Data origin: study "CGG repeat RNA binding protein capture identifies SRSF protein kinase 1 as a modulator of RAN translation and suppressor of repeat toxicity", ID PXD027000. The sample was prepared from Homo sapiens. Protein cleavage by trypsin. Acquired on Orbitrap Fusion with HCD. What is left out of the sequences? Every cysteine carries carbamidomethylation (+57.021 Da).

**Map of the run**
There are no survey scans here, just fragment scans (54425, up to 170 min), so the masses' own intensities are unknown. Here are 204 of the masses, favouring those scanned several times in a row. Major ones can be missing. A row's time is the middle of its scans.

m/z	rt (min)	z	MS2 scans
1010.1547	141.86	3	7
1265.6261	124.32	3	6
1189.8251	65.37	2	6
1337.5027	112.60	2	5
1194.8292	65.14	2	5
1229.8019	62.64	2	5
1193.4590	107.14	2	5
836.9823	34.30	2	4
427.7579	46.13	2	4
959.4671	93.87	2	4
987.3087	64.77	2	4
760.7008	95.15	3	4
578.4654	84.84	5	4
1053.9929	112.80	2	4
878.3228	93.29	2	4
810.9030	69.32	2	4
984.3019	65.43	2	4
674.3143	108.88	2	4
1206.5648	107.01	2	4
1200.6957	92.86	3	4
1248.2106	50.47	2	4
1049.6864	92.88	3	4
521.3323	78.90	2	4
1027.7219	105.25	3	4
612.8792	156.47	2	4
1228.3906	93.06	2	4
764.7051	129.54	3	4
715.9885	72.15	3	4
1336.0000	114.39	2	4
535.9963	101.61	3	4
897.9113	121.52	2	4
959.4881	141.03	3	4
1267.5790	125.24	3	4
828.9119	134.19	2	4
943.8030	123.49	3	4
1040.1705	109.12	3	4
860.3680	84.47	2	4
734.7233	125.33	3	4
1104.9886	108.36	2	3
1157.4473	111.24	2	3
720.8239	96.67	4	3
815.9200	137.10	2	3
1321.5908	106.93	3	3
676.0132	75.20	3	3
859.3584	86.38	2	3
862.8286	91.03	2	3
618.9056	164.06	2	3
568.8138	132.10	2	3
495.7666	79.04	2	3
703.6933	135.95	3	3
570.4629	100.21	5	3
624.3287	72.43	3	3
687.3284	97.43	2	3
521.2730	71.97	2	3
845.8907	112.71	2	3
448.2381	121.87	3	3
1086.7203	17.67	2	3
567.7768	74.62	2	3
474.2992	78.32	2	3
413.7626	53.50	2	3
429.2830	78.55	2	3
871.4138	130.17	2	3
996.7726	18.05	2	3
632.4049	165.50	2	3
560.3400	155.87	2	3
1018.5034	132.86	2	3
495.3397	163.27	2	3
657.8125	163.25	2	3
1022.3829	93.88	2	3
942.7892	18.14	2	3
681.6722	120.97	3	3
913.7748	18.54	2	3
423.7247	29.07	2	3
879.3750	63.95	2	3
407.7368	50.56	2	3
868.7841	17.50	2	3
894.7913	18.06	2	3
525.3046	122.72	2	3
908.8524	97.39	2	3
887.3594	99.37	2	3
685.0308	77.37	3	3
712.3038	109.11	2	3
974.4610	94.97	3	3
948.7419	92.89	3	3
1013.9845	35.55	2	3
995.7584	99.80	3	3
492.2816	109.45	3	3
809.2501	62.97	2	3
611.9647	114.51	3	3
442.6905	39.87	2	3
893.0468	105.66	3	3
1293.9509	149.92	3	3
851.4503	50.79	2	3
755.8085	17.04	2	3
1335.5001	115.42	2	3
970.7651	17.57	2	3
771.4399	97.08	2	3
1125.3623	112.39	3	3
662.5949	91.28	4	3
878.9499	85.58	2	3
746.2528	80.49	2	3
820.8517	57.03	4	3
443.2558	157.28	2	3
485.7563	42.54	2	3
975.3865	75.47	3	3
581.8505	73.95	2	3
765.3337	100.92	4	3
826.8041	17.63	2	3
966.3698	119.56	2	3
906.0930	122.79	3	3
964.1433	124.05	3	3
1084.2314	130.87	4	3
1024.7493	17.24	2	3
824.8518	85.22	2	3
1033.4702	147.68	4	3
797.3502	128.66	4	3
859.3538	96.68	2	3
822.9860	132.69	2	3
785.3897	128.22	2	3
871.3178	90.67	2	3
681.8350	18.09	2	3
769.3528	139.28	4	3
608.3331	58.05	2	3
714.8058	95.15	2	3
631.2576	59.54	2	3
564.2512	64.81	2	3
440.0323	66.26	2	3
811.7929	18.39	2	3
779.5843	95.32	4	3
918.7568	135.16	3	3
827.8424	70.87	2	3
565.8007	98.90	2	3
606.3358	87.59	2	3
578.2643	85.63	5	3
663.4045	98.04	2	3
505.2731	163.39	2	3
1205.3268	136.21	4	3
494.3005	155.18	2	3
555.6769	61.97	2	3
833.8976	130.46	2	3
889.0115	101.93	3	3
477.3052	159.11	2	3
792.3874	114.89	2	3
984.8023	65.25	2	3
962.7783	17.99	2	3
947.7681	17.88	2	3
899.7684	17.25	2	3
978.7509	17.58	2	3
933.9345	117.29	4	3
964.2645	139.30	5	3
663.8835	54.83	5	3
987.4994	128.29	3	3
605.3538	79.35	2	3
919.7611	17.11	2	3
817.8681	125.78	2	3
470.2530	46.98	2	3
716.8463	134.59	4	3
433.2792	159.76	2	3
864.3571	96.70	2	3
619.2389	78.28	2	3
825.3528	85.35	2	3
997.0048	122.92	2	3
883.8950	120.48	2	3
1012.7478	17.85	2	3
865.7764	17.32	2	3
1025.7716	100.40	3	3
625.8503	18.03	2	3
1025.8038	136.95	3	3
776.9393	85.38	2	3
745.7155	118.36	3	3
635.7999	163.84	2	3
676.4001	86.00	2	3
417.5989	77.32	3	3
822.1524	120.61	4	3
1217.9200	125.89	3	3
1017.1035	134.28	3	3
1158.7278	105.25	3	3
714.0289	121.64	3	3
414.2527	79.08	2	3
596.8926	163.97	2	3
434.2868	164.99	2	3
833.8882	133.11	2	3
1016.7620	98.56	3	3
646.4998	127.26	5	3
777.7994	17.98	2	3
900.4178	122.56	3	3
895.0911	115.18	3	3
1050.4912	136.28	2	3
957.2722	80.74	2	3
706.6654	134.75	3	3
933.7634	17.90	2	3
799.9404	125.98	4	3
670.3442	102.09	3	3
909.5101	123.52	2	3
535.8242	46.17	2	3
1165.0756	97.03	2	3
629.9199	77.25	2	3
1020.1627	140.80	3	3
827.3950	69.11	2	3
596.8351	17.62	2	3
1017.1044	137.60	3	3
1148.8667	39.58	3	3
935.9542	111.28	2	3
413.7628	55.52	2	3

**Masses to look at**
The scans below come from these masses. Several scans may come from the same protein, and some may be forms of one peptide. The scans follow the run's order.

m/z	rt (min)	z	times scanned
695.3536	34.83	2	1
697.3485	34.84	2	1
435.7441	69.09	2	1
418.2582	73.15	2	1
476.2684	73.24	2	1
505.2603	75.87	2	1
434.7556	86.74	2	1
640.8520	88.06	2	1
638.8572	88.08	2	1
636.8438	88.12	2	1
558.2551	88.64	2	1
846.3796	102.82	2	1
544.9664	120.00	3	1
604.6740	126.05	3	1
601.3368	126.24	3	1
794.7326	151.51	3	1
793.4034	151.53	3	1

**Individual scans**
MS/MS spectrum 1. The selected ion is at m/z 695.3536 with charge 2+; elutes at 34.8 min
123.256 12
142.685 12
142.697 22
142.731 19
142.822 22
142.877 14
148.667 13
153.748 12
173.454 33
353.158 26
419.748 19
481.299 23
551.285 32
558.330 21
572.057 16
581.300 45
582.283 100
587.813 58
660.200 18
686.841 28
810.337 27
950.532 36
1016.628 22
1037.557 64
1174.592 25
Sequences that fit:
  SQHSGNAQVTQTK[Label:2H(4)], high, 85%
From: ATP-dependent RNA helicase DDX1 (DDX1, Q92499)
Matched peaks:
481.299  y4
950.532  y9
1037.557  y10 +S
1174.592  y11 +H
587.813  y11 2+
353.158  b3 +SQH
810.337  b8
686.841  precursor-NH3 2+

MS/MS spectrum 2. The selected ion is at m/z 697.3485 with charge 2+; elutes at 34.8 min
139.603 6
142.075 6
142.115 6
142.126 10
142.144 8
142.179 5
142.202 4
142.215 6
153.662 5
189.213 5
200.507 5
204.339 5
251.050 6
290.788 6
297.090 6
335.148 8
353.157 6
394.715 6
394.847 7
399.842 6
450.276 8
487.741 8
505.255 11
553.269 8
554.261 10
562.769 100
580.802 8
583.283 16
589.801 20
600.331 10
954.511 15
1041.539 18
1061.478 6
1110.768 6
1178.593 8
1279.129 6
Relative to scan 1, the neutral mass is about 3.99 Da heavier. Recurring here: that scan's b3. Moved by the same mass, divided by the ion's charge: scan 1's y9 to 954.511, y10 to 1041.539, y11 to 1178.593, y11 2+ to 589.801.
Sequences that fit:
  SQHSGNAQVTQTK[Label:13C(6)15N(2)], moderate, 80%
From: ATP-dependent RNA helicase DDX1 (DDX1, Q92499), if the peptide is right
Matched peaks:
954.511  y9
1041.539  y10 +S
1178.593  y11 +H
589.801  y11 2+
353.157  b3 +SQH
580.802  y11-H2O 2+
335.148  b3-H2O

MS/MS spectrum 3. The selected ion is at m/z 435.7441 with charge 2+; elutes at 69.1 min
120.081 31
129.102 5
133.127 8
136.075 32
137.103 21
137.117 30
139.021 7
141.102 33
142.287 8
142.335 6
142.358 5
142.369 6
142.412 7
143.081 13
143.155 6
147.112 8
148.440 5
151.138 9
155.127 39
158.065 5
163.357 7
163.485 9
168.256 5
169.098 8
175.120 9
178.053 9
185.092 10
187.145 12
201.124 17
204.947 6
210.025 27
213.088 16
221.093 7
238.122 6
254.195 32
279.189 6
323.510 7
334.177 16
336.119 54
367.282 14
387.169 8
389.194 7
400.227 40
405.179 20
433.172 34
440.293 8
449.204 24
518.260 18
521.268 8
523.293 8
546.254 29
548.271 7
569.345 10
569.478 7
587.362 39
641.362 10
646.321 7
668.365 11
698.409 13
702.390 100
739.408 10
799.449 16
Sequences that fit:
  APDGYIVK[Label:13C(6)15N(2)], very high, 99%
From: ATP-dependent RNA helicase DDX1 (DDX1, Q92499)
Matched peaks:
155.127  y1 +K[Label:13C(6)15N(2)]
254.195  y2 +V
367.282  y3 +I
587.362  y5 +GY
702.390  y6 +D
799.449  y7 +P
400.227  y7 2+
169.098  b2 +AP
137.117  y1-H2O
141.102  a2
334.177  internal GYI
336.119  internal DGY
433.172  internal PDGY
449.204  internal DGYI
546.254  internal PDGYI
136.075  imm Y

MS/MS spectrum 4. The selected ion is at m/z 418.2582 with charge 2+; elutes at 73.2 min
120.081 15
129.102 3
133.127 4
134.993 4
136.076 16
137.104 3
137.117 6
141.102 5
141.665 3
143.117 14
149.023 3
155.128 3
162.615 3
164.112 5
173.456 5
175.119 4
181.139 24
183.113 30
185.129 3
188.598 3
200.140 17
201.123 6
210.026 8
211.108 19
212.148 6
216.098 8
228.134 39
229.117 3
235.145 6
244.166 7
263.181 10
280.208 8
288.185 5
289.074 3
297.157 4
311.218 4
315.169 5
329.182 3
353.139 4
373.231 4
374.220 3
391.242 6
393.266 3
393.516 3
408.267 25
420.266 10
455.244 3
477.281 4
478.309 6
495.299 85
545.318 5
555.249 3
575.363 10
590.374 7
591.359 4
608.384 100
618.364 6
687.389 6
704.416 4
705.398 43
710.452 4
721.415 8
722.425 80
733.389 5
Sequences that fit:
  LNLSQVR[Label:13C(6)], very high, 99%
From: ATP-dependent RNA helicase DDX1 (DDX1, Q92499)
Matched peaks:
181.139  y1 +R[Label:13C(6)]
280.208  y2 +V
408.267  y3 +Q
495.299  y4 +S
608.384  y5 +L
722.425  y6 +N
228.134  b2 +LN
164.112  y1-NH3
263.181  y2-NH3
391.242  y3-NH3
590.374  y5-H2O
591.359  y5-NH3
704.416  y6-H2O
705.398  y6-NH3
211.108  b2-NH3
200.140  a2
183.113  internal LS-H2O
201.123  internal LS
216.098  internal SQ
297.157  internal NLS-H2O
315.169  internal NLS
329.182  internal LSQ

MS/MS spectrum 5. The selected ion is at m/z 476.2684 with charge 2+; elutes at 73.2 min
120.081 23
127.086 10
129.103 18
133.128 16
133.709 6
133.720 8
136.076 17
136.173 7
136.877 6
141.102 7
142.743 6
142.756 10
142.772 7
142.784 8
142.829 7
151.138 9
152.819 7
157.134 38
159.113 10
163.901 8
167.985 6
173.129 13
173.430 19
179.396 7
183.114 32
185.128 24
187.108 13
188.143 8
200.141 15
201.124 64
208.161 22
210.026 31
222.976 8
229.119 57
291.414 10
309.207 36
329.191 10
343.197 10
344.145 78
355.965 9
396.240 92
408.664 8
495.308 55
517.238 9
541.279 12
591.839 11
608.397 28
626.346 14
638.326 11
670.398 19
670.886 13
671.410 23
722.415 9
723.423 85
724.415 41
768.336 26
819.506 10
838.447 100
Sequences that fit:
  LDDLVSTGK[Label:2H(4)], very high, 99%
From: ATP-dependent RNA helicase DDX1 (DDX1, Q92499)
Matched peaks:
151.138  y1 +K[Label:2H(4)]
208.161  y2 +G
309.207  y3 +T
396.240  y4 +S
495.308  y5 +V
608.397  y6 +L
723.423  y7 +D
838.447  y8 +D
229.119  b2 +LD
344.145  b3 +D
133.128  y1-H2O
201.124  a2
159.113  internal VS-CO
187.108  internal VS

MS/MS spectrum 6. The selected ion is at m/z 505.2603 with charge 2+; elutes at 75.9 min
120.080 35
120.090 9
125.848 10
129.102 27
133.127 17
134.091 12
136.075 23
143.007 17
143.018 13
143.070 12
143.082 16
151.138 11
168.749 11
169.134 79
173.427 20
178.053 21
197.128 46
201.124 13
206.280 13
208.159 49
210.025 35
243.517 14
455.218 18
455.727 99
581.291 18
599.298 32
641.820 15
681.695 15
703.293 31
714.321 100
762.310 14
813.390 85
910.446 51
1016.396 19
Sequences that fit:
  VPVDEFDGK[Label:2H(4)], very high, 99%
From: ATP-dependent RNA helicase DDX1 (DDX1, Q92499)
Matched peaks:
151.138  y1 +K[Label:2H(4)]
208.159  y2 +G
599.298  y5 +EFD
714.321  y6 +D
813.390  y7 +V
910.446  y8 +P
455.727  y8 2+
197.128  b2 +VP
133.127  y1-H2O
581.291  y5-H2O
169.134  a2
703.293  internal PVDEFD
120.080  imm F

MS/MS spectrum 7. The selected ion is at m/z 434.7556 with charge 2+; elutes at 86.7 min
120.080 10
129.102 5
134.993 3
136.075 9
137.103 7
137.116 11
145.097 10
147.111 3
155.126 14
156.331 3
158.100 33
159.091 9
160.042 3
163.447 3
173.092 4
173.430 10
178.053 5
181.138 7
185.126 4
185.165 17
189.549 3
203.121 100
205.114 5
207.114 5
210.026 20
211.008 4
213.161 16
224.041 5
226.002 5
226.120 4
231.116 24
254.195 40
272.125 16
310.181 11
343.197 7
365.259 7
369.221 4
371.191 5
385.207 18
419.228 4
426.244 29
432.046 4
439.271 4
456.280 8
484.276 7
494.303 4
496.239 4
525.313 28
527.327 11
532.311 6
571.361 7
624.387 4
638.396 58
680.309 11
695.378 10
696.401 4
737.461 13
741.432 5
Sequences that fit:
  MVLVGDVK[Label:13C(6)15N(2)], very high, 99%
From: Ribose-phosphate pyrophosphokinase 1 (PRPS1, P60891) (or a close relative)
Matched peaks:
155.126  y1 +K[Label:13C(6)15N(2)]
254.195  y2 +V
369.221  y3 +D
426.244  y4 +G
525.313  y5 +V
638.396  y6 +L
737.461  y7 +V
231.116  b2 +MV
137.116  y1-H2O
205.114  y4-NH3 2+
203.121  a2
185.165  internal VL-CO
213.161  internal VL
272.125  internal VGD
371.191  internal VGDV
385.207  internal LVGD

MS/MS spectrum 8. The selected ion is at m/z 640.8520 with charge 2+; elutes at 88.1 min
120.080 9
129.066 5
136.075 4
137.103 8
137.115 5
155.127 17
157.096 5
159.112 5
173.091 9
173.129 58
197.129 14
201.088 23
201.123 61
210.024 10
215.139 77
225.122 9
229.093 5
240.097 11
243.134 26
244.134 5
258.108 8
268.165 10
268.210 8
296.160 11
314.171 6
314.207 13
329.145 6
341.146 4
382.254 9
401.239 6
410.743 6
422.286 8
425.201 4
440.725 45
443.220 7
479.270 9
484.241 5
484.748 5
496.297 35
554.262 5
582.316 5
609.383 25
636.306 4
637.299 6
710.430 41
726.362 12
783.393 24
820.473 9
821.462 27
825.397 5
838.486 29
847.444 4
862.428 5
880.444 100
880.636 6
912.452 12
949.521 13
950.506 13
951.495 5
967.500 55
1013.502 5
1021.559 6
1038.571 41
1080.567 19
Sequences that fit:
  ELAEQTLNNIK[Label:13C(6)15N(2)], very high, 99%
From: ATP-dependent RNA helicase DDX1 (DDX1, Q92499)
Matched peaks:
155.127  y1 +K[Label:13C(6)15N(2)]
268.210  y2 +I
382.254  y3 +N
496.297  y4 +N
609.383  y5 +L
710.430  y6 +T
838.486  y7 +Q
1038.571  y9 +AE
243.134  b2 +EL
314.171  b3 +A
1013.502  b9
137.115  y1-H2O
479.270  y4-NH3
820.473  y7-H2O
821.462  y7-NH3
410.743  y7-H2O 2+
949.521  y8-H2O
950.506  y8-NH3
225.122  b2-H2O
296.160  b3-H2O
425.201  b4-H2O
215.139  a2
173.091  internal AE-CO
201.088  internal AE
229.093  internal NN
240.097  internal EQ-H2O
258.108  internal EQ
329.145  internal AEQ

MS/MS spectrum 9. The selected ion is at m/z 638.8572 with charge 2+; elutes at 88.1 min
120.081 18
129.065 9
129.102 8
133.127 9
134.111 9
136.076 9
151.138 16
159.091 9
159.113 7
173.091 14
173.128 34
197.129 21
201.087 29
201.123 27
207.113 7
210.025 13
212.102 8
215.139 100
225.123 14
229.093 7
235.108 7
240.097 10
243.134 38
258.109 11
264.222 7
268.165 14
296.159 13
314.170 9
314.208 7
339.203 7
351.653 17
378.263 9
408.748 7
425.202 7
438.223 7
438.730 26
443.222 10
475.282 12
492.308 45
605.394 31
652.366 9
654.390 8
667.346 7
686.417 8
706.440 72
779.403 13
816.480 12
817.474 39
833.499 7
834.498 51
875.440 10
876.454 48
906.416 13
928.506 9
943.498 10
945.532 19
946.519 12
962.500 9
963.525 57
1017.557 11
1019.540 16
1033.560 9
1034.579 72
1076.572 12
Compared with scan 8, the neutral mass is about 3.99 Da lighter. The peaks in common include that scan's b2 and b3. Moved by the same mass: that scan's y1 to 151.138, y2 to 264.222, y3 to 378.263, y4 to 492.308, y5 to 605.394.
Sequences that fit:
  ELAEQTLNNIK[Label:2H(4)], very high, 99%
From: ATP-dependent RNA helicase DDX1 (DDX1, Q92499)
Matched peaks:
151.138  y1 +K[Label:2H(4)]
264.222  y2 +I
378.263  y3 +N
492.308  y4 +N
605.394  y5 +L
706.440  y6 +T
834.498  y7 +Q
1034.579  y9 +AE
243.134  b2 +EL
314.170  b3 +A
133.127  y1-H2O
134.111  y1-NH3
475.282  y4-NH3
816.480  y7-H2O
817.474  y7-NH3
408.748  y7-H2O 2+
945.532  y8-H2O
946.519  y8-NH3
1017.557  y9-NH3
225.123  b2-H2O
296.159  b3-H2O
425.202  b4-H2O
215.139  a2
173.091  internal AE-CO
201.087  internal AE
229.093  internal NN
240.097  internal EQ-H2O
258.109  internal EQ
443.222  internal TLNN

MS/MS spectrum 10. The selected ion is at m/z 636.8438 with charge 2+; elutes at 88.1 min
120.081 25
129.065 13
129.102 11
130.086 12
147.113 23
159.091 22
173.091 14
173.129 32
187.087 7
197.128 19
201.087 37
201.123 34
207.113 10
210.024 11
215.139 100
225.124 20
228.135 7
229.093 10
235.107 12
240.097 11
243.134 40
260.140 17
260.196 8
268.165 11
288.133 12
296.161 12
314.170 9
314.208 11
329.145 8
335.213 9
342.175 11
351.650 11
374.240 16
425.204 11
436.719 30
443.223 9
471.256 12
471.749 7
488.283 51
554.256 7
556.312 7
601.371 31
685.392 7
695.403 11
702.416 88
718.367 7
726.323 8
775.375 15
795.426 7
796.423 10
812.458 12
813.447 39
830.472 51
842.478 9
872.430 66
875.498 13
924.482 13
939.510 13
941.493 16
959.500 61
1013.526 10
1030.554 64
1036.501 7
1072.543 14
Compared with scan 9, this peptide measures about 4.03 Da lighter. Recurring here: scan 9's b2 and b3. Moved by the same mass: scan 9's y1 to 147.113, y2 to 260.196, y3 to 374.240, y4 to 488.283, y5 to 601.371.
Sequences that fit:
  ELAEQTLNNIK, very high, 99%
From: ATP-dependent RNA helicase DDX1 (DDX1, Q92499)
Matched peaks:
147.113  y1 +K
260.196  y2 +I
374.240  y3 +N
488.283  y4 +N
601.371  y5 +L
702.416  y6 +T
830.472  y7 +Q
1030.554  y9 +AE
243.134  b2 +EL
314.170  b3 +A
129.102  y1-H2O
130.086  y1-NH3
471.256  y4-NH3
685.392  y6-NH3
812.458  y7-H2O
813.447  y7-NH3
471.749  y8-NH3 2+
1013.526  y9-NH3
225.124  b2-H2O
296.161  b3-H2O
425.204  b4-H2O
215.139  a2
173.091  internal AE-CO
201.087  internal AE
228.135  internal LN
229.093  internal NN
329.145  internal AEQ
342.175  internal LNN
443.223  internal TLNN
Likely co-fragmented peptide: SILSPGGSCGPIK, charge 2, m/z 636.83; its peaks: b2 201.123, b3 314.208, y8 775.375, y9 872.430, y11 1072.543

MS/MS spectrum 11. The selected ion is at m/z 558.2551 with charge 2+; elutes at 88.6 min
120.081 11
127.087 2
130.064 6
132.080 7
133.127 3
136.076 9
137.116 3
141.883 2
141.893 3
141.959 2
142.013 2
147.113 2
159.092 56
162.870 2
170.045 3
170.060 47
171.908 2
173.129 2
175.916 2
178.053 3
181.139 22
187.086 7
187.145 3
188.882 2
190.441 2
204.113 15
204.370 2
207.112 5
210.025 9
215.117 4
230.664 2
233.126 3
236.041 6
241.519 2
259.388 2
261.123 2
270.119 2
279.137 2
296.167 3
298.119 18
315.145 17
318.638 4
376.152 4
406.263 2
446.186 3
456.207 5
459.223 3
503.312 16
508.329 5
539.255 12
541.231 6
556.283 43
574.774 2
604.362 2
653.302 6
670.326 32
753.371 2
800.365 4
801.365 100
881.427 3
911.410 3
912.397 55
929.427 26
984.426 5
Sequences that fit:
  WQMNPYDR[Label:13C(6)], very high, 99%
From: ATP-dependent RNA helicase DDX1 (DDX1, Q92499)
Matched peaks:
181.139  y1 +R[Label:13C(6)]
296.167  y2 +D
556.283  y4 +PY
670.326  y5 +N
801.365  y6 +M
929.427  y7 +Q
315.145  b2 +WQ
446.186  b3 +M
279.137  y2-NH3
539.255  y4-NH3
653.302  y5-NH3
911.410  y7-H2O
912.397  y7-NH3
456.207  y7-H2O 2+
298.119  b2-NH3
233.126  internal PY-CO
261.123  internal PY
376.152  internal PYD
136.076  imm Y
159.092  imm W

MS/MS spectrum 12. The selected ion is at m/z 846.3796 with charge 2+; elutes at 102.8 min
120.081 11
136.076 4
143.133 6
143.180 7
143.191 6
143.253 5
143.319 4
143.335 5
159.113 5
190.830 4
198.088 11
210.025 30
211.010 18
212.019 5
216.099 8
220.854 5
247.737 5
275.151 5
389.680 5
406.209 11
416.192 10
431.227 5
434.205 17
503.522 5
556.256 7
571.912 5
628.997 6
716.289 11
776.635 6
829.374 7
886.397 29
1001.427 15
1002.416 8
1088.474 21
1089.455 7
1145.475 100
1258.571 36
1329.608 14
Sequences that fit:
  GSAFAIGSDGLCCQSR[Label:13C(6)], very high, 99%
From: ATP-dependent RNA helicase DDX1 (DDX1, Q92499)
Matched peaks:
556.256  y4
716.289  y5 +C
829.374  y6 +L
886.397  y7 +G
1001.427  y8 +D
1088.474  y9 +S
1145.475  y10 +G
1258.571  y11 +I
1329.608  y12 +A
216.099  b3 +GSA
434.205  b5 +FA
198.088  b3-H2O
416.192  b5-H2O
406.209  a5
120.081  imm F

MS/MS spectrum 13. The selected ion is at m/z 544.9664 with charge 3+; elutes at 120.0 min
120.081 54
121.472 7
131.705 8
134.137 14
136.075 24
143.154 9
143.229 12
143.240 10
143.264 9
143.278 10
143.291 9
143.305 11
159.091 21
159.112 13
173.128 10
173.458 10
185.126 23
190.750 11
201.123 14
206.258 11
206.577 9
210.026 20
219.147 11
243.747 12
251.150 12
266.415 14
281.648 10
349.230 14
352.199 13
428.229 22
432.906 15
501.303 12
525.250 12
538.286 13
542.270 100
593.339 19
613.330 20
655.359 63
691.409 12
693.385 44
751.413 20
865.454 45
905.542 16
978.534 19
Sequences that fit:
  TLHLQTGNLLNWGR[Label:13C(6)15N(4)], very high, 99%
From: Glutamate--cysteine ligase regulatory subunit (GCLM, P48507)
Matched peaks:
185.126  y1 +R[Label:13C(6)15N(4)]
428.229  y3 +WG
542.270  y4 +N
655.359  y5 +L
352.199  b3 +TLH
593.339  b5 +LQ
751.413  b7 +TG
865.454  b8 +N
978.534  b9 +L
525.250  y4-NH3
251.150  internal LH
159.091  imm W

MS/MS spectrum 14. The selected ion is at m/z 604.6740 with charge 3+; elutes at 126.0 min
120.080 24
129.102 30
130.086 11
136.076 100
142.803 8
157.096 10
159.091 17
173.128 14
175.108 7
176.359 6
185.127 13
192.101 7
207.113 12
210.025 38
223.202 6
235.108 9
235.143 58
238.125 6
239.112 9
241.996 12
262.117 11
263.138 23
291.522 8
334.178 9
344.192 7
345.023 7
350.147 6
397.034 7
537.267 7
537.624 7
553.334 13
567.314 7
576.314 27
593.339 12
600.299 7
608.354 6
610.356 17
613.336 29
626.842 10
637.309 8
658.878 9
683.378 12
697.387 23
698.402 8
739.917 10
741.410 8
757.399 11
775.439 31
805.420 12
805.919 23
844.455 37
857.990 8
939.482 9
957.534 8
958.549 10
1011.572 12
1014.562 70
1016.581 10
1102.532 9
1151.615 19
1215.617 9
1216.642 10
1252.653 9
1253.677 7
Sequences that fit:
  VYAILTHGIFSGPAISR[Label:13C(6)15N(4)], very high, 99%
From: Ribose-phosphate pyrophosphokinase 1 (PRPS1, P60891) (or a close relative)
Matched peaks:
185.127  y1 +R[Label:13C(6)15N(4)]
553.334  y5
610.356  y6 +G
697.387  y7 +S
844.455  y8 +F
957.534  y9 +I
1014.562  y10 +G
1151.615  y11 +H
576.314  y11 2+
1252.653  y12 +T
626.842  y12 2+
683.378  y13 2+ +L
739.917  y14 2+ +I
775.439  y15 2+ +A
263.138  b2 +VY
334.178  b3 +A
593.339  y6-NH3
567.314  y11-H2O 2+
235.143  a2
207.113  internal YA-CO
235.108  internal YA
239.112  internal TH
120.080  imm F
136.076  imm Y

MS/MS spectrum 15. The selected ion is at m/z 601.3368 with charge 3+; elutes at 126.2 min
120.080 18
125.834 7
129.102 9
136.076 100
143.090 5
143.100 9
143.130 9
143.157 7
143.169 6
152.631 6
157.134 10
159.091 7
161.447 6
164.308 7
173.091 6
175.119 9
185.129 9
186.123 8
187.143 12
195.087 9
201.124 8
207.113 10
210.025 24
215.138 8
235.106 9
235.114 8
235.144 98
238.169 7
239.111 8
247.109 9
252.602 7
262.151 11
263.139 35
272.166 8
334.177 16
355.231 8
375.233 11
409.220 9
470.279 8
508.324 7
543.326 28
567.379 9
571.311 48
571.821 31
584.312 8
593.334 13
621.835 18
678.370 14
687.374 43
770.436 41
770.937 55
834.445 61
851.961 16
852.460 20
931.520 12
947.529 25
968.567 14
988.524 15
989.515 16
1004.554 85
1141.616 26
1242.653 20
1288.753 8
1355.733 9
Compared with scan 14, this peptide measures about 10.01 Da lighter. The peaks in common include scan 14's b2 and b3. Moved by the same mass: that scan's y1 to 175.119, y5 to 543.326, y7 to 687.374, y8 to 834.445, y9 to 947.529.
Sequences that fit:
  VYAILTHGIFSGPAISR, very high, 99%
From: Ribose-phosphate pyrophosphokinase 1 (PRPS1, P60891) (or a close relative)
Matched peaks:
175.119  y1 +R
262.151  y2 +S
375.233  y3 +I
543.326  y5 +PA
272.166  y5 2+
687.374  y7 +SG
834.445  y8 +F
947.529  y9 +I
1004.554  y10 +G
1141.616  y11 +H
571.311  y11 2+
1242.653  y12 +T
621.835  y12 2+
1355.733  y13 +L
678.370  y13 2+
770.436  y15 2+ +AI
851.961  y16 2+ +Y
263.139  b2 +VY
334.177  b3 +A
968.567  b9
770.937  b15 2+
409.220  y8-NH3 2+
235.144  a2
157.134  internal AI-CO
185.129  internal AI
187.143  internal LT-CO
195.087  internal HG
201.124  internal IS
207.113  internal YA-CO
215.138  internal LT
235.106  internal YA
120.080  imm F
136.076  imm Y
852.460  y16 2+ 13C

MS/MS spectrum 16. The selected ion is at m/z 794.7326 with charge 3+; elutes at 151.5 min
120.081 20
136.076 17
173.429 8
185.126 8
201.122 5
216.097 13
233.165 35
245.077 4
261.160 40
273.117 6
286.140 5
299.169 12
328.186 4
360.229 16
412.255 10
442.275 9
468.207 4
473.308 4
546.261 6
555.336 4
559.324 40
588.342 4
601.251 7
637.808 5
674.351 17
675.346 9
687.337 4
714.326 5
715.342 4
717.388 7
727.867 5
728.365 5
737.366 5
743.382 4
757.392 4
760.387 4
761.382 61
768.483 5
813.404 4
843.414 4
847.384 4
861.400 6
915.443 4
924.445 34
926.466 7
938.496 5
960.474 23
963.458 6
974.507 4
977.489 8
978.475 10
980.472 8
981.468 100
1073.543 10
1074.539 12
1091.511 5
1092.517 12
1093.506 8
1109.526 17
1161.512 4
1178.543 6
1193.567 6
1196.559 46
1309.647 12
Sequences that fit:
  FLVLDEADGLLSQGYSDFINR[Label:13C(6)15N(4)], very high, 99%
From: ATP-dependent RNA helicase DDX1 (DDX1, Q92499)
Matched peaks:
185.126  y1 +R[Label:13C(6)15N(4)]
299.169  y2 +N
412.255  y3 +I
559.324  y4 +F
674.351  y5 +D
761.382  y6 +S
924.445  y7 +Y
981.468  y8 +G
1109.526  y9 +Q
1196.559  y10 +S
1309.647  y11 +L
261.160  b2 +FL
360.229  b3 +V
473.308  b4 +L
588.342  b5 +D
717.388  b6 +E
960.474  b9 +ADG
1073.543  b10 +L
963.458  y8-H2O
1091.511  y9-H2O
546.261  y9-H2O 2+
1178.543  y10-H2O
233.165  a2
201.122  internal LS
216.097  internal SQ
245.077  internal DE
273.117  internal SQG
286.140  internal DGL
328.186  internal VLD
120.081  imm F
136.076  imm Y
1074.539  b10 13C

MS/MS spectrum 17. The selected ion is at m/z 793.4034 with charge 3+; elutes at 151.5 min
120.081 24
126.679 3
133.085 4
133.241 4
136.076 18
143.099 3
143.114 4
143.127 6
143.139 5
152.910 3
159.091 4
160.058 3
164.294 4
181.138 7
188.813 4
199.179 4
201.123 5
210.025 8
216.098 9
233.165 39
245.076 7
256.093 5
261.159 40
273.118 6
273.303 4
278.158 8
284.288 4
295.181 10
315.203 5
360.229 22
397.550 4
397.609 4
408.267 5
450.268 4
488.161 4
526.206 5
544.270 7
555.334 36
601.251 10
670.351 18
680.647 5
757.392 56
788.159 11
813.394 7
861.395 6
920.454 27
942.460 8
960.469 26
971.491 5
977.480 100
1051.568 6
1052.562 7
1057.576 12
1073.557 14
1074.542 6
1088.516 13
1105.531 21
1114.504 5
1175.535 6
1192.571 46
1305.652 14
Relative to scan 16, this peptide measures about 3.99 Da lighter. The peaks in common include scan 16's b2, b3, b9 and b10. Moved by the same mass: that scan's y1 to 181.138, y2 to 295.181, y3 to 408.267, y4 to 555.334, y5 to 670.351.
Sequences that fit:
  FLVLDEADGLLSQGYSDFINR[Label:13C(6)], very high, 99%
From: ATP-dependent RNA helicase DDX1 (DDX1, Q92499)
Matched peaks:
181.138  y1 +R[Label:13C(6)]
295.181  y2 +N
408.267  y3 +I
555.334  y4 +F
670.351  y5 +D
757.392  y6 +S
920.454  y7 +Y
977.480  y8 +G
1105.531  y9 +Q
1192.571  y10 +S
1305.652  y11 +L
261.159  b2 +FL
360.229  b3 +V
960.469  b9
1073.557  b10 +L
278.158  y2-NH3
1088.516  y9-NH3
544.270  y9-H2O 2+
1175.535  y10-NH3
942.460  b9-H2O
233.165  a2
201.123  internal LS
216.098  internal SQ
245.076  internal DE
273.118  internal SQG
120.081  imm F
136.076  imm Y

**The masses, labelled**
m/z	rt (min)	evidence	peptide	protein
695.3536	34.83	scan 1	SQHSGNAQVTQTK[Label:2H(4)]	DDX1
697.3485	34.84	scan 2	SQHSGNAQVTQTK[Label:13C(6)15N(2)] (uncertain)	DDX1, if the peptide is right
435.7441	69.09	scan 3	APDGYIVK[Label:13C(6)15N(2)]	DDX1
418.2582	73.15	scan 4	LNLSQVR[Label:13C(6)]	DDX1
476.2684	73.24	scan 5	LDDLVSTGK[Label:2H(4)]	DDX1
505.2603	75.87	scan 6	VPVDEFDGK[Label:2H(4)]	DDX1
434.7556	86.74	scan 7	MVLVGDVK[Label:13C(6)15N(2)]	PRPS1 (or a close relative)
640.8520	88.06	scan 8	ELAEQTLNNIK[Label:13C(6)15N(2)]	DDX1
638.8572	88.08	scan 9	ELAEQTLNNIK[Label:2H(4)]	DDX1
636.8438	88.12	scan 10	ELAEQTLNNIK	DDX1
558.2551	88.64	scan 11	WQMNPYDR[Label:13C(6)]	DDX1
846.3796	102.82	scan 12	GSAFAIGSDGLCCQSR[Label:13C(6)]	DDX1
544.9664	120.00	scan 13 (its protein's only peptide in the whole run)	TLHLQTGNLLNWGR[Label:13C(6)15N(4)]	GCLM (rests on one peptide)
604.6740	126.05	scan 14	VYAILTHGIFSGPAISR[Label:13C(6)15N(4)]	PRPS1 (or a close relative)
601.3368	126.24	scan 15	VYAILTHGIFSGPAISR	PRPS1 (or a close relative)
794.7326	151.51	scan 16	FLVLDEADGLLSQGYSDFINR[Label:13C(6)15N(4)]	DDX1
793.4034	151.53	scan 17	FLVLDEADGLLSQGYSDFINR[Label:13C(6)]	DDX1

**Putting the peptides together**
- Scans 1, 3, 4, 5, 6, 8, 9, 10, 11, 12, 16 and 17: 9 peptides of ATP-dependent RNA helicase DDX1 (DDX1, Q92499). These scans cover residues 91-114, 261-281, 297-307, 350-386 and 679-687 of its 740 residues. Scan 2 may belong here too.
- Scans 7, 14 and 15: 2 peptides of Ribose-phosphate pyrophosphokinase 1 (PRPS1, P60891). These scans cover residues 205-212 and 244-260 of its 318 residues. Each could also come from a close relative.